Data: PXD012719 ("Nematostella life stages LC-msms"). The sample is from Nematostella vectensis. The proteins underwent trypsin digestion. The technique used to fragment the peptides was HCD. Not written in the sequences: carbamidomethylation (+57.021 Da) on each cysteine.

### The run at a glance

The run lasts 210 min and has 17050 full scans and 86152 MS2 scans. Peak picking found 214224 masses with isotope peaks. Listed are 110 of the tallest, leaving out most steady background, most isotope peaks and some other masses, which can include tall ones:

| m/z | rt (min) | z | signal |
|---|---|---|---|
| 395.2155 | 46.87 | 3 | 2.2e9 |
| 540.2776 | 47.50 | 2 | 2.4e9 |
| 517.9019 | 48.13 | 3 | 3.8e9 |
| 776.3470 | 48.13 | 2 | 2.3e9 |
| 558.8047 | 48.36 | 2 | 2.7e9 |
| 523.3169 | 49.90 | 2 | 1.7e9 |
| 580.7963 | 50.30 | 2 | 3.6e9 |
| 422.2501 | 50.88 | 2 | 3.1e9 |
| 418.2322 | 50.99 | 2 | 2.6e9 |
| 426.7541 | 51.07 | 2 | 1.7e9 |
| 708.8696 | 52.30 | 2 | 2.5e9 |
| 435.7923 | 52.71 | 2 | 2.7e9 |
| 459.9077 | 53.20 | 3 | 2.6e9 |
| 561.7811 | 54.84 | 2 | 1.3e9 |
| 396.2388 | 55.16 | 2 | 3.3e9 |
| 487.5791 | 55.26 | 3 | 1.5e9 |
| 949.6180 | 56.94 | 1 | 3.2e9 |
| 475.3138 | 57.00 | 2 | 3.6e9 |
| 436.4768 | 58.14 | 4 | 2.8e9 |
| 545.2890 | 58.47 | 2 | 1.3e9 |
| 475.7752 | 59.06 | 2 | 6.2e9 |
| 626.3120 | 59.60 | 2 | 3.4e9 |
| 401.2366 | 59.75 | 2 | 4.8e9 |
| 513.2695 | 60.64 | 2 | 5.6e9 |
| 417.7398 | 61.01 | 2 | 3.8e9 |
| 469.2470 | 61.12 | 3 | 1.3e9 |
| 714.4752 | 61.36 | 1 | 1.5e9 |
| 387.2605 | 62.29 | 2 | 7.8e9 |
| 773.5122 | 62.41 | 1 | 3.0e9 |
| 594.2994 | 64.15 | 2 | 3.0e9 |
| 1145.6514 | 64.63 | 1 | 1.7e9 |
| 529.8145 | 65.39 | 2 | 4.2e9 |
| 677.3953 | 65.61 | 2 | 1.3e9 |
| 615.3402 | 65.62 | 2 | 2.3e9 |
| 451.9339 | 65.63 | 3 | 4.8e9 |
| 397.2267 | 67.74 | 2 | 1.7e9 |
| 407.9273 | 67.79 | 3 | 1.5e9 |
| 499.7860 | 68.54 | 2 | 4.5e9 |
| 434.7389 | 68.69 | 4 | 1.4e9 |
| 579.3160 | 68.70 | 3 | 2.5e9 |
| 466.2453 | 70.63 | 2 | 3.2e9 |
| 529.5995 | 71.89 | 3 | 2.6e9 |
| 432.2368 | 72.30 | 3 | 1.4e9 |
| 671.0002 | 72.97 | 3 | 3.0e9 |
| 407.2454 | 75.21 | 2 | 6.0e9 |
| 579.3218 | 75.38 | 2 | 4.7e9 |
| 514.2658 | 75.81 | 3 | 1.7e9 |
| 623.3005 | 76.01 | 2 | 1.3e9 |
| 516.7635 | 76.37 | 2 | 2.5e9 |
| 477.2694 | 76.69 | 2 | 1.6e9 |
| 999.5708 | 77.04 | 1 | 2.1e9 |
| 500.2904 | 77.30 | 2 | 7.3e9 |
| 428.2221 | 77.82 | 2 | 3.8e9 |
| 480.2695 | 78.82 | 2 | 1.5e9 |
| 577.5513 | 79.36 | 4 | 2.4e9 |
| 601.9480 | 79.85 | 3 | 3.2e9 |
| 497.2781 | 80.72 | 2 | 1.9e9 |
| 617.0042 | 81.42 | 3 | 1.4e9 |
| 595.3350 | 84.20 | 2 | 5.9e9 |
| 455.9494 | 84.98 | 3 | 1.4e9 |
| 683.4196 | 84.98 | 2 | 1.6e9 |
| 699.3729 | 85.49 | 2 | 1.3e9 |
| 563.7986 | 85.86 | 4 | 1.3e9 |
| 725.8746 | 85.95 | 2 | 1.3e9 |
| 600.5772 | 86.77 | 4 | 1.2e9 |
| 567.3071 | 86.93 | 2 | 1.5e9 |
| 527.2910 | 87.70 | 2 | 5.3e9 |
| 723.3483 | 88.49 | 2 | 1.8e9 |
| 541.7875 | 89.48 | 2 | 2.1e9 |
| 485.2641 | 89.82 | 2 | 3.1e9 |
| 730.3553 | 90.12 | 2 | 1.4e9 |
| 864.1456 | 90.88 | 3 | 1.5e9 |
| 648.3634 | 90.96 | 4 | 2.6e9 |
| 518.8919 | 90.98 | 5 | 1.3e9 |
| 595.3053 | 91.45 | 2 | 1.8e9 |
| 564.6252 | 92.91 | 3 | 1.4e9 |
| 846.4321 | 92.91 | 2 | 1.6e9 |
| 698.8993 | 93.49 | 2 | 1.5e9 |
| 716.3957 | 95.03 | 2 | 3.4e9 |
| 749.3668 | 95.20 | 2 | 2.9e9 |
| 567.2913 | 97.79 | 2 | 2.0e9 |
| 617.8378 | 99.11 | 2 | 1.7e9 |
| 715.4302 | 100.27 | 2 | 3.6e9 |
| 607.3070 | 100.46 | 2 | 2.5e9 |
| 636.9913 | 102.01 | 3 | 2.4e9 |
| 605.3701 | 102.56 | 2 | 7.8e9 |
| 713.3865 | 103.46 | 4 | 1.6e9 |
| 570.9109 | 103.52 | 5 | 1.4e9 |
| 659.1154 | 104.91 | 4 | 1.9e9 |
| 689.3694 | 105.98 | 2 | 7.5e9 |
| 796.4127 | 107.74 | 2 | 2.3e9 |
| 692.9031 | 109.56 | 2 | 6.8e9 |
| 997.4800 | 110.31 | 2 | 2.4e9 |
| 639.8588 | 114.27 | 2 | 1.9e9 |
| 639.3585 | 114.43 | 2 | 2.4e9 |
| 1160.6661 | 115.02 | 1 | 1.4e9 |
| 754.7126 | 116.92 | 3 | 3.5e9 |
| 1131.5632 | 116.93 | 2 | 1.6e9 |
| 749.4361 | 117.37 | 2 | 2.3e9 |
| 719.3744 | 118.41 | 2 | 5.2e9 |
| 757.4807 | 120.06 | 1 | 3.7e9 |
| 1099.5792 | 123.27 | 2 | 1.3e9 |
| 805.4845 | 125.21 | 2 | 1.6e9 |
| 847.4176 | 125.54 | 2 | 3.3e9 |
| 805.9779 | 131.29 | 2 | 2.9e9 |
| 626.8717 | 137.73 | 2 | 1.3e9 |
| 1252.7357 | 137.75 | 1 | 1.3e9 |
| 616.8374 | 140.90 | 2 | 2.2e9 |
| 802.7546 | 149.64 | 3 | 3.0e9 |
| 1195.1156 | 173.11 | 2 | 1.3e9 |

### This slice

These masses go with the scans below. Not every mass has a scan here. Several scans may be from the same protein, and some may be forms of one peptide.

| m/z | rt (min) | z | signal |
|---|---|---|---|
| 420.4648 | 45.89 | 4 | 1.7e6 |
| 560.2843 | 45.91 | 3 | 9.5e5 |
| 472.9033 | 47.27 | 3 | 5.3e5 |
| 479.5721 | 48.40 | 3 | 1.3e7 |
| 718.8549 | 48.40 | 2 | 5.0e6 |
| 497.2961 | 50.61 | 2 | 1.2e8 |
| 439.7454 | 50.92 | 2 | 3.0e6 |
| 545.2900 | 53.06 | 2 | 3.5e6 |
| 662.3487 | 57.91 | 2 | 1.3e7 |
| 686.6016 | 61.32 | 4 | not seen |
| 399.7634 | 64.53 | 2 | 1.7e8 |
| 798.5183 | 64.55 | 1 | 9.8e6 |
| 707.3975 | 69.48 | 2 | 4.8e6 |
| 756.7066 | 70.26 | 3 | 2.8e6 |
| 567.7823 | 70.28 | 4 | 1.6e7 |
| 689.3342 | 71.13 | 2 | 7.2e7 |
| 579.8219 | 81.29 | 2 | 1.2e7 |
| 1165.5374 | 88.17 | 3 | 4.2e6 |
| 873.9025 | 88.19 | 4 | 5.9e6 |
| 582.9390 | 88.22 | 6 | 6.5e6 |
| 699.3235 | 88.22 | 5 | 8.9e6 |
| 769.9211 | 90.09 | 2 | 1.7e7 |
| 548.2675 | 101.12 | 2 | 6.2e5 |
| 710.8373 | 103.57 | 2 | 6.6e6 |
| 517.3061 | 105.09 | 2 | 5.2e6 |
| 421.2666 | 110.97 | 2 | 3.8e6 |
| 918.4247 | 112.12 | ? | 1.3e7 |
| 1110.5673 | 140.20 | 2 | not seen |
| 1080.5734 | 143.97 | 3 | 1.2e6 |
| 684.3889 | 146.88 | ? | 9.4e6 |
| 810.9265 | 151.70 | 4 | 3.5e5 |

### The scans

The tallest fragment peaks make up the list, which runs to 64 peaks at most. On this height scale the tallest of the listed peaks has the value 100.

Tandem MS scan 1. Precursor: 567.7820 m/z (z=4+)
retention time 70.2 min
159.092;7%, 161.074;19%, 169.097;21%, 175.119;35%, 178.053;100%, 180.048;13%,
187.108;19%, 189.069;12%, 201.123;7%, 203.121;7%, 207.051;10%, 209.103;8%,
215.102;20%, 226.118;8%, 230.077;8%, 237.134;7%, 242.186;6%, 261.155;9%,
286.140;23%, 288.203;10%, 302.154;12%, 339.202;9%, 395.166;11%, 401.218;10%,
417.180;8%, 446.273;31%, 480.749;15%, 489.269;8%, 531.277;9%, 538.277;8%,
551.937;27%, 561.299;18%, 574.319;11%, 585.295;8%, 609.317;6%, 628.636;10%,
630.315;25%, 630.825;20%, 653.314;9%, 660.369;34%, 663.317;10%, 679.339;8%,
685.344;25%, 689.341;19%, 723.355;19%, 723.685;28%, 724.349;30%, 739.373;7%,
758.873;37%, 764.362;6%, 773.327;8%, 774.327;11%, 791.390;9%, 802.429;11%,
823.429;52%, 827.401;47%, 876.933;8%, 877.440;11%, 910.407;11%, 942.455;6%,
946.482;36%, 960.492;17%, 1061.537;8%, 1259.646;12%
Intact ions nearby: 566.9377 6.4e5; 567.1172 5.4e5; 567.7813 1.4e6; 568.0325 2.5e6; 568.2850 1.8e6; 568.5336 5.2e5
Best match: VDGLMVHAGEPTTHYVDTAVR (99%)
Fragment assignments:
  175.12 y1
  187.11 a2
  209.10 internal-HA
  215.10 b2
  237.13 internal-VH
  286.14 internal-DGL
  302.15 internal-GLM
  395.17 internal-HAGE
  417.18 internal-DGLM
  446.27 y4
  480.75 y8++
  531.28 y9++
  551.94 y15+++
  561.30 y5
  628.64 y17+++
  630.32 y11++
  660.37 y6
  685.34 y19+++
  723.69 y20+++
  758.87 y14++
  827.40 y15++
  876.93 y16++
  877.44 y16++ 13C
  942.46 y17++
  960.49 y8
  1061.54 y9
  1259.65 y11

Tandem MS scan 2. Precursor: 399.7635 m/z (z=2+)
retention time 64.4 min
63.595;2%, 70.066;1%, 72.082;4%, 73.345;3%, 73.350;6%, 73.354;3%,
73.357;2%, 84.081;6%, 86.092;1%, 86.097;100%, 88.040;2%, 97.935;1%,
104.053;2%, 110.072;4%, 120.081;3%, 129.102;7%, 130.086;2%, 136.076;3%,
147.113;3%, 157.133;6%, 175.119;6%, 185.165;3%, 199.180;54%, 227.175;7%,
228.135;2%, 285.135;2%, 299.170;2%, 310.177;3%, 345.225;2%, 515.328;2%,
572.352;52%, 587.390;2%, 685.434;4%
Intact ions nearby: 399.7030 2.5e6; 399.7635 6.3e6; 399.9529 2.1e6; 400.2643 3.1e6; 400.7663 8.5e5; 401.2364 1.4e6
Best match: LIGGLAVR (95%)
Fragment assignments:
  72.08 immonium V
  86.10 immonium L/I
  175.12 y1
  199.18 a2
  227.18 b2
  228.14 internal-IGG
  299.17 internal-GGLA
  345.23 y3
  515.33 y5
  572.35 y6
  685.43 y7

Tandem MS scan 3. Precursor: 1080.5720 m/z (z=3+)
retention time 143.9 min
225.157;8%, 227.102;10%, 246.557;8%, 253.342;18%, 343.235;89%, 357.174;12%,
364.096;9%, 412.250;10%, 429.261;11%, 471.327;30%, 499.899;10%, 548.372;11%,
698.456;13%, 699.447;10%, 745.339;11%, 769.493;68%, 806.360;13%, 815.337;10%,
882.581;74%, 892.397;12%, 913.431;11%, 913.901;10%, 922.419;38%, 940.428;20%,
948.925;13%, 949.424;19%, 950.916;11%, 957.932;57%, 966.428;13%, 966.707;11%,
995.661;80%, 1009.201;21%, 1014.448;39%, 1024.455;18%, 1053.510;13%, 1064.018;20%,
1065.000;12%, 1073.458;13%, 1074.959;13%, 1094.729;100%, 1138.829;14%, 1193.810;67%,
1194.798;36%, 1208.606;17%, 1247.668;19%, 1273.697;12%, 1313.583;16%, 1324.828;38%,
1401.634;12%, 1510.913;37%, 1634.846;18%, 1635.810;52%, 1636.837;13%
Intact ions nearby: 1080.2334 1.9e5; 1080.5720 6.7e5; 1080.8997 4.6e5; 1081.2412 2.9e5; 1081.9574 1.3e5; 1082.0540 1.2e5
Best match: TICSGLNGHIEMSSLQDAMVVILANLKPVK isolated at M+1 (90%)
Fragment assignments:
  343.24 y3
  357.17 internal-LQD
  471.33 y4
  698.46 y6
  769.49 y7
  882.58 y8
  913.43 b17-H2O++
  913.90 b17-NH3++
  922.42 b17++
  940.43 b9
  948.93 b18-H2O++
  949.42 b18-NH3++
  957.93 b18++
  995.66 y9
  1014.45 b19-H2O++
  1053.51 b10
  1094.73 y10
  1193.81 y11
  1313.58 b12
  1324.83 y12
  1510.91 y14

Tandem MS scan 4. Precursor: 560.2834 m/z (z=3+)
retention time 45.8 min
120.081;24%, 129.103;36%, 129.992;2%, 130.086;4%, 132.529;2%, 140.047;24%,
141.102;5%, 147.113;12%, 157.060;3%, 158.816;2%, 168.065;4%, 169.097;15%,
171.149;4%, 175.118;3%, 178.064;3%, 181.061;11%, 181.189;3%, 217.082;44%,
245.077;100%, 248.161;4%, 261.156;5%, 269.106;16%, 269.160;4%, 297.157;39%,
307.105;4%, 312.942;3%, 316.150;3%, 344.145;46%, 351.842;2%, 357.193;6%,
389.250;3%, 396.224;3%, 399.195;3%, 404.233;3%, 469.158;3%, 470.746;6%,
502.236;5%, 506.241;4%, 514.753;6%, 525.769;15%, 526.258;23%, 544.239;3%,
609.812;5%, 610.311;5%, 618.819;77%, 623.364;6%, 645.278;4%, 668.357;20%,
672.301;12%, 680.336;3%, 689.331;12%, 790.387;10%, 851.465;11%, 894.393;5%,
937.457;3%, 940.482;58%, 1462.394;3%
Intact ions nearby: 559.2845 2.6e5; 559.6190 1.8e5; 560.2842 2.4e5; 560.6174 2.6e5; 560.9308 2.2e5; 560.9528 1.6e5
Best match: DEVVPAQPTSEHKGGK (99%)
Fragment assignments:
  129.10 y1-H2O
  130.09 y1-NH3
  141.10 internal-PA-CO
  147.11 y1
  169.10 internal-PA
  217.08 a2
  245.08 b2
  261.16 y3
  297.16 internal-PAQ
  316.15 a3
  344.15 b3
  389.25 y4
  396.22 internal-VPAQ
  470.75 y9++
  525.77 y10-H2O++
  526.26 y10-NH3++
  609.81 y12-H2O++
  610.31 y12-NH3++
  618.82 y12++
  668.36 y13++
  680.34 internal-PTSEHK
  937.46 b9
  940.48 y9

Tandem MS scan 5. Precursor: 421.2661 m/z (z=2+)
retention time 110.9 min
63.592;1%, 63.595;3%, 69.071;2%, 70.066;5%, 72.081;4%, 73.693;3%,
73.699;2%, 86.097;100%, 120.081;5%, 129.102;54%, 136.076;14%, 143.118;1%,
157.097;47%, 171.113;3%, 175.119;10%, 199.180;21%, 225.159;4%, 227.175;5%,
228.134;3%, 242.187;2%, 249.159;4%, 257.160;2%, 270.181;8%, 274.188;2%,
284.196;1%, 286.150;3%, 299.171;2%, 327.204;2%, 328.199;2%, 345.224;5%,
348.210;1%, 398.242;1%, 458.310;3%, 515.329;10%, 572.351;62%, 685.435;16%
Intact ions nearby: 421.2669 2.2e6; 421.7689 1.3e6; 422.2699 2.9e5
Compared with scan 2, this peptide measures about 43.01 Da heavier. The peaks in common include scan 2's y1, y3, y5, y6 and y7. Moved by the same mass: that scan's b2 to 270.18.
Best match: [+43.0058]-LIGGLAVR (90%)
Fragment assignments:
  72.08 immonium V
  86.10 immonium L/I
  129.10 a1
  143.12 internal-IG-CO
  157.10 b1
  171.11 internal-IG
  175.12 y1
  228.13 internal-IGG
  242.19 a2
  257.16 y2-NH3
  270.18 b2
  274.19 y2
  284.20 internal-LAV
  299.17 internal-GGLA
  327.20 b3
  328.20 y3-NH3
  345.22 y3
  458.31 y4
  515.33 y5
  572.35 y6
  685.44 y7

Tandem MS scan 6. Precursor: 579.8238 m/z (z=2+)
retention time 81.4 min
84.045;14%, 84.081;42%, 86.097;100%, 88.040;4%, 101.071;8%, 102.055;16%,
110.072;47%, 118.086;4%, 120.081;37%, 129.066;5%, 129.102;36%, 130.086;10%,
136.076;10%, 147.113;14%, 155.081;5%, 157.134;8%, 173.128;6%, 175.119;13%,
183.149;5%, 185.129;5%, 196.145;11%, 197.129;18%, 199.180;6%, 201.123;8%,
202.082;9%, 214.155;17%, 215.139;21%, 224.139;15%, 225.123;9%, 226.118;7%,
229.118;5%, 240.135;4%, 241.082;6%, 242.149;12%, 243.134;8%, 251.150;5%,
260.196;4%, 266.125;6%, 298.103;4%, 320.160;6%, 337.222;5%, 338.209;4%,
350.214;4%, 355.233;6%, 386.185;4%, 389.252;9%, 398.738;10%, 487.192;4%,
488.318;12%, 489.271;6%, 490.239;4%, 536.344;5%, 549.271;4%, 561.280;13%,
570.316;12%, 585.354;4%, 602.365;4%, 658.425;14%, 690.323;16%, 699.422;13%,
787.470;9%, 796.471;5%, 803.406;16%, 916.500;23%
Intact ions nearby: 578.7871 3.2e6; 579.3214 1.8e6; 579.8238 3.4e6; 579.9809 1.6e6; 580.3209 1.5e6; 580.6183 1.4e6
Best match: QLIIEASPMR isolated at M+1 (90%)
Fragment assignments:
  84.05 immonium E-H2O
  86.10 immonium L/I
  101.07 a1
  102.06 immonium E
  175.12 y1
  214.16 a2
  224.14 b2-H2O
  225.12 b2-NH3
  242.15 b2
  337.22 b3-H2O
  338.21 b3-NH3
  355.23 b3
  386.19 y3-NH3
  490.24 y4
  561.28 y5
  570.32 prec-H2O++
  690.32 y6
  803.41 y7
Likely co-fragmented peptide: ELEEGIVTLR/2 at m/z 579.82, with b2 243.13, y3 389.25, y4 488.32, y6 658.43, y7 787.47

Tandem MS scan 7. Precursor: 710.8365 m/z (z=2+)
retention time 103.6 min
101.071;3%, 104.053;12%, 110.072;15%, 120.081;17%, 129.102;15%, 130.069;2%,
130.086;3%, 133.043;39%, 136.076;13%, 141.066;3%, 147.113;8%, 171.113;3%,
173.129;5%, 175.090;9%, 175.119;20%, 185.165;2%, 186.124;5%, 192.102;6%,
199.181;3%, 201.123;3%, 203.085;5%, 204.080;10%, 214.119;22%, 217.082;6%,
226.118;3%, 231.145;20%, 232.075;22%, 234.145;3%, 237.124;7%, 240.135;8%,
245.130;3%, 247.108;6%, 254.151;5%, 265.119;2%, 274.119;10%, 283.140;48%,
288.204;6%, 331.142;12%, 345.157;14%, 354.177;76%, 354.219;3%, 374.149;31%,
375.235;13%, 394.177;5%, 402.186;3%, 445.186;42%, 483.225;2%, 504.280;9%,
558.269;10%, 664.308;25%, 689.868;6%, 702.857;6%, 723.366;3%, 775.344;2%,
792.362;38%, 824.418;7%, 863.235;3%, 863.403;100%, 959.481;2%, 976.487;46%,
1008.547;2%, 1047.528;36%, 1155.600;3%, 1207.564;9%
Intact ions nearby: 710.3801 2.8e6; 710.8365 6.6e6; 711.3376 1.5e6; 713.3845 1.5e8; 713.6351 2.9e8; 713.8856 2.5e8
Best match: [+43.0058]-GLCAIAQCESLR (85%) / none of these (15%)
Fragment assignments:
  101.07 immonium Q
  133.04 immonium C(cam)
  173.13 internal-SL-CO
  175.12 y1
  186.12 a2
  201.12 internal-SL
  204.08 internal-CA-CO
  214.12 b2
  217.08 internal-ES
  232.08 internal-CA
  274.12 internal-LC
  288.20 y2
  345.16 internal-LCA
  374.15 b3
  375.24 y3
  445.19 b4
  504.28 y4
  558.27 b5
  664.31 y5
  775.34 y6-NH3
  792.36 y6
  863.40 y7
  976.49 y8
  1047.53 y9
  1207.56 y10

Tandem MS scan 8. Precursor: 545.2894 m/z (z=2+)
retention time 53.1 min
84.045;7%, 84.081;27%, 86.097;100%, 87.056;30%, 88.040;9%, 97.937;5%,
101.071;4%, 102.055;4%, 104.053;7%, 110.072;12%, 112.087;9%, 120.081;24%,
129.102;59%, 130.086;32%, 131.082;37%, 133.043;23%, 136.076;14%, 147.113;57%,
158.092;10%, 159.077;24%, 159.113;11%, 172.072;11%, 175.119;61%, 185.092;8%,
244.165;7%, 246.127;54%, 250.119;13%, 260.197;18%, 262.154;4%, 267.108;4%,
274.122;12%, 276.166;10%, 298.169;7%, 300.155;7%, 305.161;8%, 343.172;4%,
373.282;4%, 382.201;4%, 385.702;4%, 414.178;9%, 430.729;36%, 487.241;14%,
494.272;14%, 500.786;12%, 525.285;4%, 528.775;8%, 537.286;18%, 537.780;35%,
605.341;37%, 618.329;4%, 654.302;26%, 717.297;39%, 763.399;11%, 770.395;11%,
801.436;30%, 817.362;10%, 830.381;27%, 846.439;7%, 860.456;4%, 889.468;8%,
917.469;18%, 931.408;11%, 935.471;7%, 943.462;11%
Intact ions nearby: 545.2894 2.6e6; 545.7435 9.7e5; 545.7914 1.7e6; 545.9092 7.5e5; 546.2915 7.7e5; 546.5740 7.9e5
Best match: RADVCDIIK (45%) / none of these (55%)
Fragment assignments:
  84.08 immonium K-NH3
  86.10 immonium L/I
  88.04 immonium D
  112.09 immonium R-NH3
  129.10 y1-H2O
  130.09 y1-NH3
  133.04 immonium C(cam)
  147.11 y1
  260.20 y2
  343.17 b3
  373.28 y3
  717.30 b6
  830.38 b7
  943.46 b8

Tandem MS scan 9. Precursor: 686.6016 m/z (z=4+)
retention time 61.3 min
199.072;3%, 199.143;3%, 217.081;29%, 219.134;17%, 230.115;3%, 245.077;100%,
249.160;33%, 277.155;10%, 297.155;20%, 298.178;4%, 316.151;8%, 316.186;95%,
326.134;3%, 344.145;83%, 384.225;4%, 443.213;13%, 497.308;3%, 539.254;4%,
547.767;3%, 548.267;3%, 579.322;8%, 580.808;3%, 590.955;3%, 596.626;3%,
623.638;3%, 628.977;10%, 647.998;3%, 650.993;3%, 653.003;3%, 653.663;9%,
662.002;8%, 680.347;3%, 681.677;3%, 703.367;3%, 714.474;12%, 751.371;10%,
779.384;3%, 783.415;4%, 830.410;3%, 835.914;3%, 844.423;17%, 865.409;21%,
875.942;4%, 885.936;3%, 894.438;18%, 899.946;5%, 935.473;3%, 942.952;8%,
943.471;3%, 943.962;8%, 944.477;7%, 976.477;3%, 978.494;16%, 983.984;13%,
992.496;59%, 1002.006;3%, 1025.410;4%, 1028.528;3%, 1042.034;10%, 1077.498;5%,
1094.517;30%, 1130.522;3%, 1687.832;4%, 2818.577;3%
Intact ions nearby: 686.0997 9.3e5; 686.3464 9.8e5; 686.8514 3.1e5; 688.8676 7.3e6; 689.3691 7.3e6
Best match: DEVVPAQPTSEHKGGKQEPSQPVPSL isolated at M+2 (60%) / none of these (40%)
Fragment assignments:
  199.14 internal-VV
  217.08 a2
  219.13 y2
  245.08 b2
  297.16 internal-PAQ
  298.18 y3-H2O
  316.15 a3
  316.19 y3
  326.13 b3-H2O
  344.15 b3
  443.21 b4
  885.94 b17-H2O++
  944.48 y18-H2O++
  1002.01 y19++

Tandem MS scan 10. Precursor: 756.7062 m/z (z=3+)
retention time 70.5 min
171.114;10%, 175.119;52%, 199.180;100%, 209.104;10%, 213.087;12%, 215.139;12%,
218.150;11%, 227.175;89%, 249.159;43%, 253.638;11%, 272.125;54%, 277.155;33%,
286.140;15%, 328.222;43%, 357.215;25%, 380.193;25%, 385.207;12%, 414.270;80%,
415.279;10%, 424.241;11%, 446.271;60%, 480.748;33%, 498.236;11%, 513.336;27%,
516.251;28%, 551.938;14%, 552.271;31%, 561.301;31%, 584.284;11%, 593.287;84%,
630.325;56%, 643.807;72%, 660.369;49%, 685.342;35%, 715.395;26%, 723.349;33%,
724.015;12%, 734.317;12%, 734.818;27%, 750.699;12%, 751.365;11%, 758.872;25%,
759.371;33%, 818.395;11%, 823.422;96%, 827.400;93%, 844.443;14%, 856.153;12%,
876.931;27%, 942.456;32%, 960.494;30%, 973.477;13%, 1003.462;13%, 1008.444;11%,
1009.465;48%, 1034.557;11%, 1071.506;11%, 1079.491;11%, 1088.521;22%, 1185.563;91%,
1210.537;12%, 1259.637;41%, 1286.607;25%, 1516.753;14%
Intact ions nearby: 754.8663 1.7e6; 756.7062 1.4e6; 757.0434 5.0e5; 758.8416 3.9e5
The same neutral mass as scan 1, in a different charge state and at about the same time. Recurring here: scan 1's y8++, y11, y11++, y14++, y15++, y16++, y17++ and y19+++.
Best match: VDGLMVHAGEPTTHYVDTAVR (99%)
Fragment assignments:
  171.11 internal-GL
  175.12 y1
  209.10 internal-HA
  272.13 b3
  286.14 internal-DGL
  357.22 a4
  385.21 b4
  446.27 y4
  480.75 y8++
  498.24 b5-H2O
  516.25 b5
  561.30 y5
  630.33 y11++
  660.37 y6
  685.34 y19+++
  723.35 b14++
  750.70 prec-H2O+++
  758.87 y14++
  759.37 y14++ 13C
  818.40 y15-H2O++
  823.42 b8
  827.40 y15++
  876.93 y16++
  942.46 y17++
  960.49 y8
  1009.47 b10
  1088.52 b11-H2O
  1259.64 y11
  1516.75 y14

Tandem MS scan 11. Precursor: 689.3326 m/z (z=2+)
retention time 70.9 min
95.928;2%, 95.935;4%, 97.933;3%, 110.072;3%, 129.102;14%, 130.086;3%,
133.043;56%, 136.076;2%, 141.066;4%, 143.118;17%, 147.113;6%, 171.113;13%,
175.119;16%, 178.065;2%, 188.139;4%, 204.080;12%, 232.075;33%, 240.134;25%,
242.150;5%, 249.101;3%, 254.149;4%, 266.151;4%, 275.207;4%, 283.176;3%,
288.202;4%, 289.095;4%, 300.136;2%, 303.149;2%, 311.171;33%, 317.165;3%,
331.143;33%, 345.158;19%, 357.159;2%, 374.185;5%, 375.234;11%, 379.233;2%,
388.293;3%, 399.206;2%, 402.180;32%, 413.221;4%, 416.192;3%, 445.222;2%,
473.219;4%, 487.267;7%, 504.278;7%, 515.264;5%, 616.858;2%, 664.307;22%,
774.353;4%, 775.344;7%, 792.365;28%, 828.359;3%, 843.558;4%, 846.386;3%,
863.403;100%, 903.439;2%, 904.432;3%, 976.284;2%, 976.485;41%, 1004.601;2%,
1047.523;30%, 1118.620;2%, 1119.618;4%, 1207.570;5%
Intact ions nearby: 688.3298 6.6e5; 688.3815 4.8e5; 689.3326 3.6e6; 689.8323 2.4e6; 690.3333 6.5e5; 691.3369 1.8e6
Relative to scan 7, this peptide measures about 43.01 Da lighter. Recurring here: scan 7's y2, y3, y4, y5, y6, y7, y8 and y9. Moved by the same mass: scan 7's b2 to 171.11, b3 to 331.14, b4 to 402.18, b5 to 515.26.
Best match: GLCAIAQCESLR (99%)
Fragment assignments:
  133.04 immonium C(cam)
  143.12 a2
  171.11 b2
  175.12 y1
  204.08 internal-CA-CO
  232.08 internal-CA
  288.20 y2
  289.10 internal-QC
  303.15 a3
  331.14 b3
  345.16 internal-LCA
  374.19 a4
  375.23 y3
  402.18 b4
  416.19 internal-CAIA
  473.22 internal-IAQC
  487.27 a5
  504.28 y4
  515.26 b5
  664.31 y5
  774.35 y6-H2O
  775.34 y6-NH3
  792.37 y6
  863.40 y7
  976.49 y8
  1047.52 y9

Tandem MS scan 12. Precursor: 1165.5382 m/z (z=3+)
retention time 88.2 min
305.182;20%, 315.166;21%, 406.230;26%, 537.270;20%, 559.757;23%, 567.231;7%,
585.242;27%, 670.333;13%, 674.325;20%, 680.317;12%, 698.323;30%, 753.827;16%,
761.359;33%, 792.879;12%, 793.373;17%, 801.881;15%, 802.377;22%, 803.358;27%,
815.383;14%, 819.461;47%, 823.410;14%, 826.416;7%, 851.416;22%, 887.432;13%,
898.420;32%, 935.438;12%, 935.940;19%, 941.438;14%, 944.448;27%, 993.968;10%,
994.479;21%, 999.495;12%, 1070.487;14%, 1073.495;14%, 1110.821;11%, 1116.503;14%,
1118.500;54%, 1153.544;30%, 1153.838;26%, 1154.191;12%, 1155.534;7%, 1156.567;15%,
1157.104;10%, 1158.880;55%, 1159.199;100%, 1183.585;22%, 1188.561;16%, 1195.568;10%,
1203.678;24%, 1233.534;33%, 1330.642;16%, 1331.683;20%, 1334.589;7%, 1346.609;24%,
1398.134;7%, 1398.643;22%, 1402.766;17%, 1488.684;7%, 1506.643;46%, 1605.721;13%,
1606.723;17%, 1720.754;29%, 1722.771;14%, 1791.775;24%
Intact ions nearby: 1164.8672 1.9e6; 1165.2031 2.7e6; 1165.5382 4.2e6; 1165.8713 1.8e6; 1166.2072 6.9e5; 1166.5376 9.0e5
Best match: EFGGGHIKDELFGTNVADVCLDGYHSHMTSAK isolated at M+2 (99%)
Fragment assignments:
  305.18 y3
  315.17 internal-TNV
  406.23 y4
  537.27 y5
  559.76 y10++
  567.23 b6-H2O
  585.24 b6
  670.33 a7
  674.33 y6
  680.32 b7-H2O
  698.32 b7
  753.83 y13++
  761.36 y7
  792.88 b15-H2O++
  793.37 b15-NH3++
  801.88 b15++
  802.38 b15++ 13C
  803.36 y14++
  826.42 b8
  851.42 b16++
  898.42 y8
  935.44 b18-H2O++
  935.94 b18-NH3++
  941.44 b9
  944.45 b18++
  993.97 b19++
  1070.49 b10
  1118.50 y10
  1155.53 y21++
  1158.88 prec-H2O+++
  1159.20 prec-NH3+++
  1183.59 b11
  1233.53 y11
  1330.64 b12
  1346.61 y12
  1398.13 y25++
  1398.64 y25++ 13C
  1506.64 y13
  1605.72 y14
  1606.72 y14 13C
  1720.75 y15
  1791.78 y16

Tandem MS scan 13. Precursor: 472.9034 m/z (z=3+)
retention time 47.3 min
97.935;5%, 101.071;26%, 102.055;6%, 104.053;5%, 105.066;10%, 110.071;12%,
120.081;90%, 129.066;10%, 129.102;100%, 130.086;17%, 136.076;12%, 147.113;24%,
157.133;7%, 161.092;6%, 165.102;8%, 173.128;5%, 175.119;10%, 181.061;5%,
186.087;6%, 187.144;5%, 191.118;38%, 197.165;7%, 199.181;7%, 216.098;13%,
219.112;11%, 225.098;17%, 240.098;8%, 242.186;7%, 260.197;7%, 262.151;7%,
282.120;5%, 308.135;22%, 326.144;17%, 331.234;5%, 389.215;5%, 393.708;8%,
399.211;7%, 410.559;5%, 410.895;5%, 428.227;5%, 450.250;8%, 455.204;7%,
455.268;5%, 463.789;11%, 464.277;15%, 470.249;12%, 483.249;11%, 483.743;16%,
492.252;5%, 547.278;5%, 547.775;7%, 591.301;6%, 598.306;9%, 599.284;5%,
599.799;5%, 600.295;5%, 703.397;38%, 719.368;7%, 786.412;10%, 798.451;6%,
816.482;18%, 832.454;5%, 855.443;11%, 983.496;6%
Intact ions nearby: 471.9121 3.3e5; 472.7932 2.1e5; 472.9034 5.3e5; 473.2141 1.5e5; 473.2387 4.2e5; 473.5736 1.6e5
Best match: AFSQQGSLQAHSR (99%)
Fragment assignments:
  101.07 immonium Q
  110.07 immonium H
  120.08 immonium F
  175.12 y1
  191.12 a2
  219.11 b2
  262.15 y2
  399.21 y3
  428.23 y8++
  470.25 y4
  483.25 y9-H2O++
  483.74 y9-NH3++
  492.25 y9++
  547.28 y10-H2O++
  547.78 y10-NH3++
  598.31 y5
  599.80 y11++
  855.44 y8
  983.50 y9

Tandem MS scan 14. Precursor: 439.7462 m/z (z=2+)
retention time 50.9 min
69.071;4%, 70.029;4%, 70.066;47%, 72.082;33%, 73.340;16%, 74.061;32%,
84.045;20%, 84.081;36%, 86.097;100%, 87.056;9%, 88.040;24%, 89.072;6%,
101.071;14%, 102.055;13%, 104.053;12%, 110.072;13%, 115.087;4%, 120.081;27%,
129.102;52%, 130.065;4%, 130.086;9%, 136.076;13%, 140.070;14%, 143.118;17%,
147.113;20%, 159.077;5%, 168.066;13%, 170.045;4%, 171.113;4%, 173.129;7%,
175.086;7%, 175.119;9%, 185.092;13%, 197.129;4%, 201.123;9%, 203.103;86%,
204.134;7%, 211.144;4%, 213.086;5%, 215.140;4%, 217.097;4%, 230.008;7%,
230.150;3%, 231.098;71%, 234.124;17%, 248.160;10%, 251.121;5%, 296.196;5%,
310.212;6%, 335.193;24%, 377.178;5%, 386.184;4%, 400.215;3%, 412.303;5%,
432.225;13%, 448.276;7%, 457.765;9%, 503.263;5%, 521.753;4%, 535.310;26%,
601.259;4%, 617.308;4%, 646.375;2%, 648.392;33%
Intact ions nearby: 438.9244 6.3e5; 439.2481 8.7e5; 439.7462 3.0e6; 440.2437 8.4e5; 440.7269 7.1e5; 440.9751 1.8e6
Best match: TEISISTK (99%)
Fragment assignments:
  74.06 a1
  84.05 immonium E-H2O
  84.08 immonium K-NH3
  86.10 immonium L/I
  102.06 immonium E
  129.10 y1-H2O
  130.09 y1-NH3
  147.11 y1
  173.13 internal-IS-CO
  201.12 internal-IS
  203.10 a2
  213.09 b2-H2O
  230.15 y2-H2O
  231.10 b2
  248.16 y2
  335.19 y3
  448.28 y4
  535.31 y5
  648.39 y6

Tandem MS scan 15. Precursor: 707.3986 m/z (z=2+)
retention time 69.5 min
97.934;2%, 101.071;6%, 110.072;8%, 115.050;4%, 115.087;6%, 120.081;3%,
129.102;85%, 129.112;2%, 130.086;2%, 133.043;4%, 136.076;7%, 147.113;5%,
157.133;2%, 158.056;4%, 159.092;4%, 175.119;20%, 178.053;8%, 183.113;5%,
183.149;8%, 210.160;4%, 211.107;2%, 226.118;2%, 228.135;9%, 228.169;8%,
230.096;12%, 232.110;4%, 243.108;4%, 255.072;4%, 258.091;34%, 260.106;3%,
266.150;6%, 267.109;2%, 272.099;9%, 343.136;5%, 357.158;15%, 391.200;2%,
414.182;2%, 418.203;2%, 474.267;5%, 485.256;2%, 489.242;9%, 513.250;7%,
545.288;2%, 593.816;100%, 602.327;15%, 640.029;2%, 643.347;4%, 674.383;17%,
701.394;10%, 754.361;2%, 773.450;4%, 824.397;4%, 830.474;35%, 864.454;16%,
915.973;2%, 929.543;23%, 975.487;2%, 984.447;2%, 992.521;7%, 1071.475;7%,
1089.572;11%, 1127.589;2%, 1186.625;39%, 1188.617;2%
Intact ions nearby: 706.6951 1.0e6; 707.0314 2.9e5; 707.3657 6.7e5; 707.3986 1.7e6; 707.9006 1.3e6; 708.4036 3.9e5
Best match: KVPCVGVSIGIER (99%)
Fragment assignments:
  129.11 immonium R
  133.04 immonium C(cam)
  175.12 y1
  210.16 b2-H2O
  228.17 b2
  230.10 internal-PC-CO
  232.11 internal-CV-CO
  258.09 internal-PC
  260.11 internal-CV
  357.16 internal-VPC
  414.18 internal-PCVG
  474.27 y4
  485.26 b4
  513.25 internal-PCVGV
  545.29 y10++
  593.82 y11++
  643.35 y12++
  674.38 y6
  773.45 y7
  830.47 y8
  929.54 y9
  1089.57 y10
  1186.63 y11

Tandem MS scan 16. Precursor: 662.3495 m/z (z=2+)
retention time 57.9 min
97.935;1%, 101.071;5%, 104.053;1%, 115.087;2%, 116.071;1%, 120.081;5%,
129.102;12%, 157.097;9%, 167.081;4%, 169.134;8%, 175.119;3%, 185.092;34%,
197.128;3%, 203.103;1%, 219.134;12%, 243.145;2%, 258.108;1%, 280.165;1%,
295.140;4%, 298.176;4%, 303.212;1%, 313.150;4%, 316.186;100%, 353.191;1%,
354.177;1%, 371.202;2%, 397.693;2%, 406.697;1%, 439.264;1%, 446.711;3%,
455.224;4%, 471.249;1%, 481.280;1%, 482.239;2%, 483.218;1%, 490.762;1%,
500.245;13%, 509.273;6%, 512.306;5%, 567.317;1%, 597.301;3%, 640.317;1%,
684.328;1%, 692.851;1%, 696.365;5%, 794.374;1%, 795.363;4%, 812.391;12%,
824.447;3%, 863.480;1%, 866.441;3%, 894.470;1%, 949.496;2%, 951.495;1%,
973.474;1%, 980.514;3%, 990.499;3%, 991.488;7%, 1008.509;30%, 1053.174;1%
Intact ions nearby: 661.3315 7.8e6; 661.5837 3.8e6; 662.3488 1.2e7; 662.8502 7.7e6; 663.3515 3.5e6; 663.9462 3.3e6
Best match: GGKQEPSQPVPSL (99%)
Fragment assignments:
  101.07 immonium Q
  157.10 internal-PS-CO
  167.08 internal-PS-H2O
  169.13 internal-PV-CO
  185.09 internal-PS
  197.13 internal-PV
  219.13 y2
  243.15 b3
  258.11 internal-QE
  295.14 internal-PSQ-H2O
  298.18 y3-H2O
  313.15 internal-PSQ
  316.19 y3
  353.19 b4-H2O
  354.18 b4-NH3
  371.20 b4
  397.69 b8-H2O++
  406.70 b8++
  446.71 b9-NH3++
  455.22 b9++
  482.24 b5-H2O
  483.22 b5-NH3
  500.25 b5
  509.27 internal-PSQPV
  512.31 y5
  597.30 b6
  684.33 b7
  794.37 b8-H2O
  795.36 b8-NH3
  812.39 b8
  824.45 y8
  980.51 a10
  990.50 b10-H2O
  991.49 b10-NH3
  1008.51 b10

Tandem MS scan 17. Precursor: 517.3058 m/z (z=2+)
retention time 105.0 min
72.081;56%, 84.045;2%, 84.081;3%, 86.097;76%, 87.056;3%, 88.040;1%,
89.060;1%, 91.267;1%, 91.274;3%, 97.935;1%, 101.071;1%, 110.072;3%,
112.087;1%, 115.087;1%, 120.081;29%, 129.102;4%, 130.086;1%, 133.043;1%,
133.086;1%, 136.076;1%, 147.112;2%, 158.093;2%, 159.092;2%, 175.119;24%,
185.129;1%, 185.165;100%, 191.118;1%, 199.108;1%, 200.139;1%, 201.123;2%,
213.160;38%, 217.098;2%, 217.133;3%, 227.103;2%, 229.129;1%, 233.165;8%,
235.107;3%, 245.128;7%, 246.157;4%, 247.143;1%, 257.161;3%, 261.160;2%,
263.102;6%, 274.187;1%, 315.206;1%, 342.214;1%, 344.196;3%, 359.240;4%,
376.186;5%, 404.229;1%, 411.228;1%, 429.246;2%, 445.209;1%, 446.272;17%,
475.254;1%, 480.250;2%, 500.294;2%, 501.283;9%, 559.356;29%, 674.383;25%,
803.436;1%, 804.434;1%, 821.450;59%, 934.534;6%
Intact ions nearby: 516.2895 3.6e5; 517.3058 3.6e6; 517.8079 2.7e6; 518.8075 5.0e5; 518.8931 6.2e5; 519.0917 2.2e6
Best match: VLFDLSLAR (99%)
Fragment assignments:
  72.08 immonium V
  86.10 immonium L/I
  88.04 immonium D
  112.09 immonium R-NH3
  120.08 immonium F
  158.09 y1-NH3
  175.12 y1
  185.13 internal-LA
  185.17 a2
  201.12 internal-LS
  213.16 b2
  229.13 y2-NH3
  233.17 internal-LF-CO
  235.11 internal-FD-CO
  246.16 y2
  261.16 internal-LF
  263.10 internal-FD
  342.21 b3-H2O
  359.24 y3
  376.19 internal-LFD
  411.23 y7++
  429.25 y4-NH3
  446.27 y4
  475.25 b4
  559.36 y5
  674.38 y6
  803.44 y7-H2O
  821.45 y7
  934.53 y8

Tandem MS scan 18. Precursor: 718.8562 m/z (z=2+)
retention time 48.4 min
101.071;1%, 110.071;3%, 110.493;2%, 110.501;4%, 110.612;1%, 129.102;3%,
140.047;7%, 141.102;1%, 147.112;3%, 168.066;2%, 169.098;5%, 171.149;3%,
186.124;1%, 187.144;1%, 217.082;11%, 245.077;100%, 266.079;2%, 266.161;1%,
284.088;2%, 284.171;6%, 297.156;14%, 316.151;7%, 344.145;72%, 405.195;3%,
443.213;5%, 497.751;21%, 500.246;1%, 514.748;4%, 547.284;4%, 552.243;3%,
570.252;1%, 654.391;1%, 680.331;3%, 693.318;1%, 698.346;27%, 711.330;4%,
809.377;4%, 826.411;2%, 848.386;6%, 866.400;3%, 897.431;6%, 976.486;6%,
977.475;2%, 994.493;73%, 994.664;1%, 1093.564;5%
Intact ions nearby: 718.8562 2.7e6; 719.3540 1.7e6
Compared with scan 4, the neutral mass is about 242.13 Da lighter. Shared peaks include scan 4's b2, b3 and y1. Shifted by that mass, divided by the ion's charge: that scan's y9 to 698.35 (y6 here), y12++ to 497.75 (y9++ here), y13++ to 547.28 (y10++ here).
Best match: DEVVPAQPTSEHK (99%)
Fragment assignments:
  101.07 immonium Q
  110.07 immonium H
  129.10 y1-H2O
  141.10 internal-PA-CO
  147.11 y1
  169.10 internal-PA
  217.08 a2
  245.08 b2
  266.16 y2-H2O
  284.17 y2
  297.16 internal-PAQ
  316.15 a3
  344.15 b3
  405.20 y7-NH3++
  443.21 b4
  497.75 y9++
  500.25 y4
  547.28 y10++
  552.24 internal-PTSEH
  680.33 y6-H2O
  698.35 y6
  809.38 y7-NH3
  826.41 y7
  976.49 y9-H2O
  977.48 y9-NH3
  994.49 y9
  1093.56 y10

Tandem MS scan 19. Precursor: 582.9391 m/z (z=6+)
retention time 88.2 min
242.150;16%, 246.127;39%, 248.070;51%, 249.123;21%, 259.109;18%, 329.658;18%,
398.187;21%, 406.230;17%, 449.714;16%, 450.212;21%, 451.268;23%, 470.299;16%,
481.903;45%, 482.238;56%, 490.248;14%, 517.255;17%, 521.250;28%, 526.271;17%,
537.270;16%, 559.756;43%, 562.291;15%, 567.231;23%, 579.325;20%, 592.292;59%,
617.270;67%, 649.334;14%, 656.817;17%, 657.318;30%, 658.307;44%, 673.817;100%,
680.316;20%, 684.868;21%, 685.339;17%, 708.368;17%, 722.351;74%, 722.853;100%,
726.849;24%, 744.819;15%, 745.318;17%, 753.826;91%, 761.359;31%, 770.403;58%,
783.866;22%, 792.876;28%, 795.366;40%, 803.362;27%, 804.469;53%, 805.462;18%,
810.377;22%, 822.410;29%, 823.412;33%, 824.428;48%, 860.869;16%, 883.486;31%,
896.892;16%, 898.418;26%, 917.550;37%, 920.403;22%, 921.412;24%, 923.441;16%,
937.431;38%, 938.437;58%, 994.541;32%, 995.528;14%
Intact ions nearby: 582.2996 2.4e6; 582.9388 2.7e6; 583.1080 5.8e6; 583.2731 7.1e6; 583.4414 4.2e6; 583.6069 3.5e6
Best match: EFGGGHIKDELFGTNVADVCLDGYHSHMTSAK (90%)
Fragment assignments:
  249.12 a2
  259.11 b2-H2O
  406.23 y4
  449.71 y8++
  537.27 y5
  559.76 y10++
  567.23 b6-H2O
  592.29 b11++
  617.27 y11++
  656.82 b12-H2O++
  657.32 b12-NH3++
  673.82 y12++
  680.32 b7-H2O
  685.34 b13-H2O++
  744.82 y13-H2O++
  745.32 y13-NH3++
  753.83 y13++
  761.36 y7
  792.88 b15-H2O++
  803.36 y14++
  860.87 y15++
  898.42 y8
  923.44 b9-H2O

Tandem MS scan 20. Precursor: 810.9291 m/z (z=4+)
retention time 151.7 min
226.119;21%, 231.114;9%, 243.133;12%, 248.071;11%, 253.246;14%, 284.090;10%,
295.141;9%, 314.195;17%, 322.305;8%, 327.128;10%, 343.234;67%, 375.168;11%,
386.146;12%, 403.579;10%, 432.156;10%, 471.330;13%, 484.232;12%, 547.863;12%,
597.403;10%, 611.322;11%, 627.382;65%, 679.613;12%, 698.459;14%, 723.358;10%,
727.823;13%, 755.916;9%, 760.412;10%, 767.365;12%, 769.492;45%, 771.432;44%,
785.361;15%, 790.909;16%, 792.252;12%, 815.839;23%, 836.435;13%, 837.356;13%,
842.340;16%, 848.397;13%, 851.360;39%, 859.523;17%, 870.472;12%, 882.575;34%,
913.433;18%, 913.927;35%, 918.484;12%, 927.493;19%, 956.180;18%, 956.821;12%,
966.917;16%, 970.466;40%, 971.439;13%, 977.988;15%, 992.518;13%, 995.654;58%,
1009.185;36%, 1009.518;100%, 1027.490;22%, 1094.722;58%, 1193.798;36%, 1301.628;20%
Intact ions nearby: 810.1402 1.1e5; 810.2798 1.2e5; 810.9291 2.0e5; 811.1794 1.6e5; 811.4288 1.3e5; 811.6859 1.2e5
Best match: TICSGLNGHIEMSSLQDAMVVILANLKPVK isolated at M+2 (45%) / TICSGLN[+0.9840]GHIEMSSLQDAMVVILANLKPVK isolated at M+1 (40%) / none of these (15%)
Fragment assignments, taking the likeliest candidate:
  343.23 y3
  375.17 b3
  471.33 y4
  547.86 y10++
  597.40 y11++
  698.46 y6
  769.49 y7
  785.36 b8-H2O
  882.58 y8
  995.65 y9
  1094.72 y10
  1193.80 y11

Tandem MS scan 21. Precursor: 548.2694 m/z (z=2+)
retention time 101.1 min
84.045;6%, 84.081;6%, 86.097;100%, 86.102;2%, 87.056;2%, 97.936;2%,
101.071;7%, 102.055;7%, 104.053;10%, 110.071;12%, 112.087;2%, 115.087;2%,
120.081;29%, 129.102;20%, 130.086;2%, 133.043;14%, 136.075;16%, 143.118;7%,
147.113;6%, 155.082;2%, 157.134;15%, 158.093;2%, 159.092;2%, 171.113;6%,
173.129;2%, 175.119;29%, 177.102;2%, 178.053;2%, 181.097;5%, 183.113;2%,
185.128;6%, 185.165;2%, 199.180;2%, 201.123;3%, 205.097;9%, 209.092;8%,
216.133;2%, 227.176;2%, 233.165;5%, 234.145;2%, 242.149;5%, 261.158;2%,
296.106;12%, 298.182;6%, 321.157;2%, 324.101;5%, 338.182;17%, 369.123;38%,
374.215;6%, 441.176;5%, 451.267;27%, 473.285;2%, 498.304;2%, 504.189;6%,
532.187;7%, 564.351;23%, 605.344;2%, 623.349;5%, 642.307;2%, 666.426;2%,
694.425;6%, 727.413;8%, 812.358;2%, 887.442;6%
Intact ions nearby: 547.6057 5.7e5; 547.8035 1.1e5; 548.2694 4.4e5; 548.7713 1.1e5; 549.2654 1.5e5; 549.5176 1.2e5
Best match: [-17.0265]-QPCYILYR (99%)
Fragment assignments:
  84.05 a1
  86.10 immonium L/I
  101.07 immonium Q
  112.09 immonium R-NH3
  133.04 immonium C(cam)
  136.08 immonium Y
  158.09 y1-NH3
  175.12 y1
  181.10 a2
  199.18 internal-IL-CO
  209.09 b2
  227.18 internal-IL
  296.11 internal-CY-CO
  321.16 y2-NH3
  324.10 internal-CY
  338.18 y2
  369.12 b3
  451.27 y3
  504.19 a4
  532.19 b4
  564.35 y4
  727.41 y5
  887.44 y6

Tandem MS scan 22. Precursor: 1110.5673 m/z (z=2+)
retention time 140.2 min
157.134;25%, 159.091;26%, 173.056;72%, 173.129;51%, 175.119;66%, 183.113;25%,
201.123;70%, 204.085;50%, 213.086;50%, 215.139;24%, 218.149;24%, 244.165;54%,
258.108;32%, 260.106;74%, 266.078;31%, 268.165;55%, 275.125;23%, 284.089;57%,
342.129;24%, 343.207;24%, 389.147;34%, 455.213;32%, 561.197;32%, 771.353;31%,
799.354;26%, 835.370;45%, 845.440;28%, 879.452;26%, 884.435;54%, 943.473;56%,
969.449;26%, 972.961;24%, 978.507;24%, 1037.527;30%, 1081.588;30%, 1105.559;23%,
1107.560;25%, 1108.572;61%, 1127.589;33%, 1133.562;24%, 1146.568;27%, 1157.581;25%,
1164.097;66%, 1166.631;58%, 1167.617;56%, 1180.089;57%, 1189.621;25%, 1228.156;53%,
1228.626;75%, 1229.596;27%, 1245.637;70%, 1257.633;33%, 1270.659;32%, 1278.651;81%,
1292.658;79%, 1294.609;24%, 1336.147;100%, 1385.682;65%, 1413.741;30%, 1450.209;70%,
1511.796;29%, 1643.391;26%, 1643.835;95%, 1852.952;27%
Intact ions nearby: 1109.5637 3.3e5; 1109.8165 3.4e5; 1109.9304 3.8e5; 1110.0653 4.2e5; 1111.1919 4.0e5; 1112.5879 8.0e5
Best match: no reliable match

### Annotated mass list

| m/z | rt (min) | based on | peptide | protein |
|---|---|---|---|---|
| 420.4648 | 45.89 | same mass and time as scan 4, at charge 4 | DEVVPAQPTSEHKGGK | 40S ribosomal protein S3 (A7RFX1) |
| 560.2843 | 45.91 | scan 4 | DEVVPAQPTSEHKGGK | 40S ribosomal protein S3 (A7RFX1) |
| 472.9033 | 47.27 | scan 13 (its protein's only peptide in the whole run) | AFSQQGSLQAHSR | C2H2-type domain-containing protein (A7RI19) (rests on one peptide) |
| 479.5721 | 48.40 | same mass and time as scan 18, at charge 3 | DEVVPAQPTSEHK | 40S ribosomal protein S3 (A7RFX1) |
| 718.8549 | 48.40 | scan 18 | DEVVPAQPTSEHK | 40S ribosomal protein S3 (A7RFX1) |
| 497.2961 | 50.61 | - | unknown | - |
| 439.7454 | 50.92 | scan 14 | TEISISTK | ADF-H domain-containing protein (A7RT59) |
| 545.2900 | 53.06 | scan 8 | RADVCDIIK (only a guess) | histidine--tRNA ligase (A7S3F9), if the peptide is right |
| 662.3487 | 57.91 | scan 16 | GGKQEPSQPVPSL | 40S ribosomal protein S3 (A7RFX1) |
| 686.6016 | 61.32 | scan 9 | DEVVPAQPTSEHKGGKQEPSQPVPSL isolated at M+2 (uncertain) | 40S ribosomal protein S3 (A7RFX1), if the peptide is right |
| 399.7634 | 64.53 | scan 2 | LIGGLAVR | 40S ribosomal protein S3 (A7RFX1) |
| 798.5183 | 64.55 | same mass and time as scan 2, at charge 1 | LIGGLAVR | 40S ribosomal protein S3 (A7RFX1) |
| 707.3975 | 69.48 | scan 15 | KVPCVGVSIGIER | histidine--tRNA ligase (A7S3F9) |
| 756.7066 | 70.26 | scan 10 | VDGLMVHAGEPTTHYVDTAVR | 40S ribosomal protein S3 (A7RFX1) |
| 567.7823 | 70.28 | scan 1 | VDGLMVHAGEPTTHYVDTAVR | 40S ribosomal protein S3 (A7RFX1) |
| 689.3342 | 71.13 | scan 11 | GLCAIAQCESLR | 40S ribosomal protein S3 (A7RFX1) |
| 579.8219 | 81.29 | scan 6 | QLIIEASPMR isolated at M+1 | Vitellogenin (A7S177) |
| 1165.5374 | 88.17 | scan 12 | EFGGGHIKDELFGTNVADVCLDGYHSHMTSAK isolated at M+2 | ADF-H domain-containing protein (A7RT59) |
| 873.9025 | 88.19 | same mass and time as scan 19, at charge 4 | EFGGGHIKDELFGTNVADVCLDGYHSHMTSAK | ADF-H domain-containing protein (A7RT59) |
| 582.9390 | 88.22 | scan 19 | EFGGGHIKDELFGTNVADVCLDGYHSHMTSAK | ADF-H domain-containing protein (A7RT59) |
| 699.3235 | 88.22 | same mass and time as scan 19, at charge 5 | EFGGGHIKDELFGTNVADVCLDGYHSHMTSAK | ADF-H domain-containing protein (A7RT59) |
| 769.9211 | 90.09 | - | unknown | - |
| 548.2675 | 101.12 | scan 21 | [-17.0265]-QPCYILYR | ADF-H domain-containing protein (A7RT59) |
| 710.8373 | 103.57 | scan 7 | [+43.0058]-GLCAIAQCESLR | 40S ribosomal protein S3 (A7RFX1) |
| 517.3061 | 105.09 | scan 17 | VLFDLSLAR | histidine--tRNA ligase (A7S3F9) |
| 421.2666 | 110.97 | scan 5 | [+43.0058]-LIGGLAVR | 40S ribosomal protein S3 (A7RFX1) |
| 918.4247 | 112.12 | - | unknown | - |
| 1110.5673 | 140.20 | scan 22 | unknown | - |
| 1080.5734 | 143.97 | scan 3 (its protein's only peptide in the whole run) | TICSGLNGHIEMSSLQDAMVVILANLKPVK isolated at M+1 | tRNA-binding domain-containing protein (A7RN11) (rests on one peptide) |
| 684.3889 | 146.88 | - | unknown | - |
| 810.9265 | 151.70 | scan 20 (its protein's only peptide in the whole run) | TICSGLNGHIEMSSLQDAMVVILANLKPVK isolated at M+2 (uncertain) | tRNA-binding domain-containing protein (A7RN11) (rests on one peptide) |

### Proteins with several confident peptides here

- Scans 1, 2, 4, 5, 7, 10, 11, 16 and 18: 6 peptides of 40S ribosomal protein S3 (NEMVEDRAFT_v1g158071, A7RFX1). These scans cover residues 95-106, 109-116, 153-173 and 215-240 of its 240 residues. Scan 9 may belong here too.
- Scans 12, 14, 19 and 21: 3 peptides of ADF-H domain-containing protein (NEMVEDRAFT_v1g181605, A7RT59). These scans cover residues 65-72, 111-142 and 165-172 of its 348 residues.
- Scans 15 and 17: 2 peptides of histidine--tRNA ligase (NEMVEDRAFT_v1g185216, A7S3F9). These scans cover residues 328-336 and 390-402 of its 519 residues. Scan 8 may belong here too.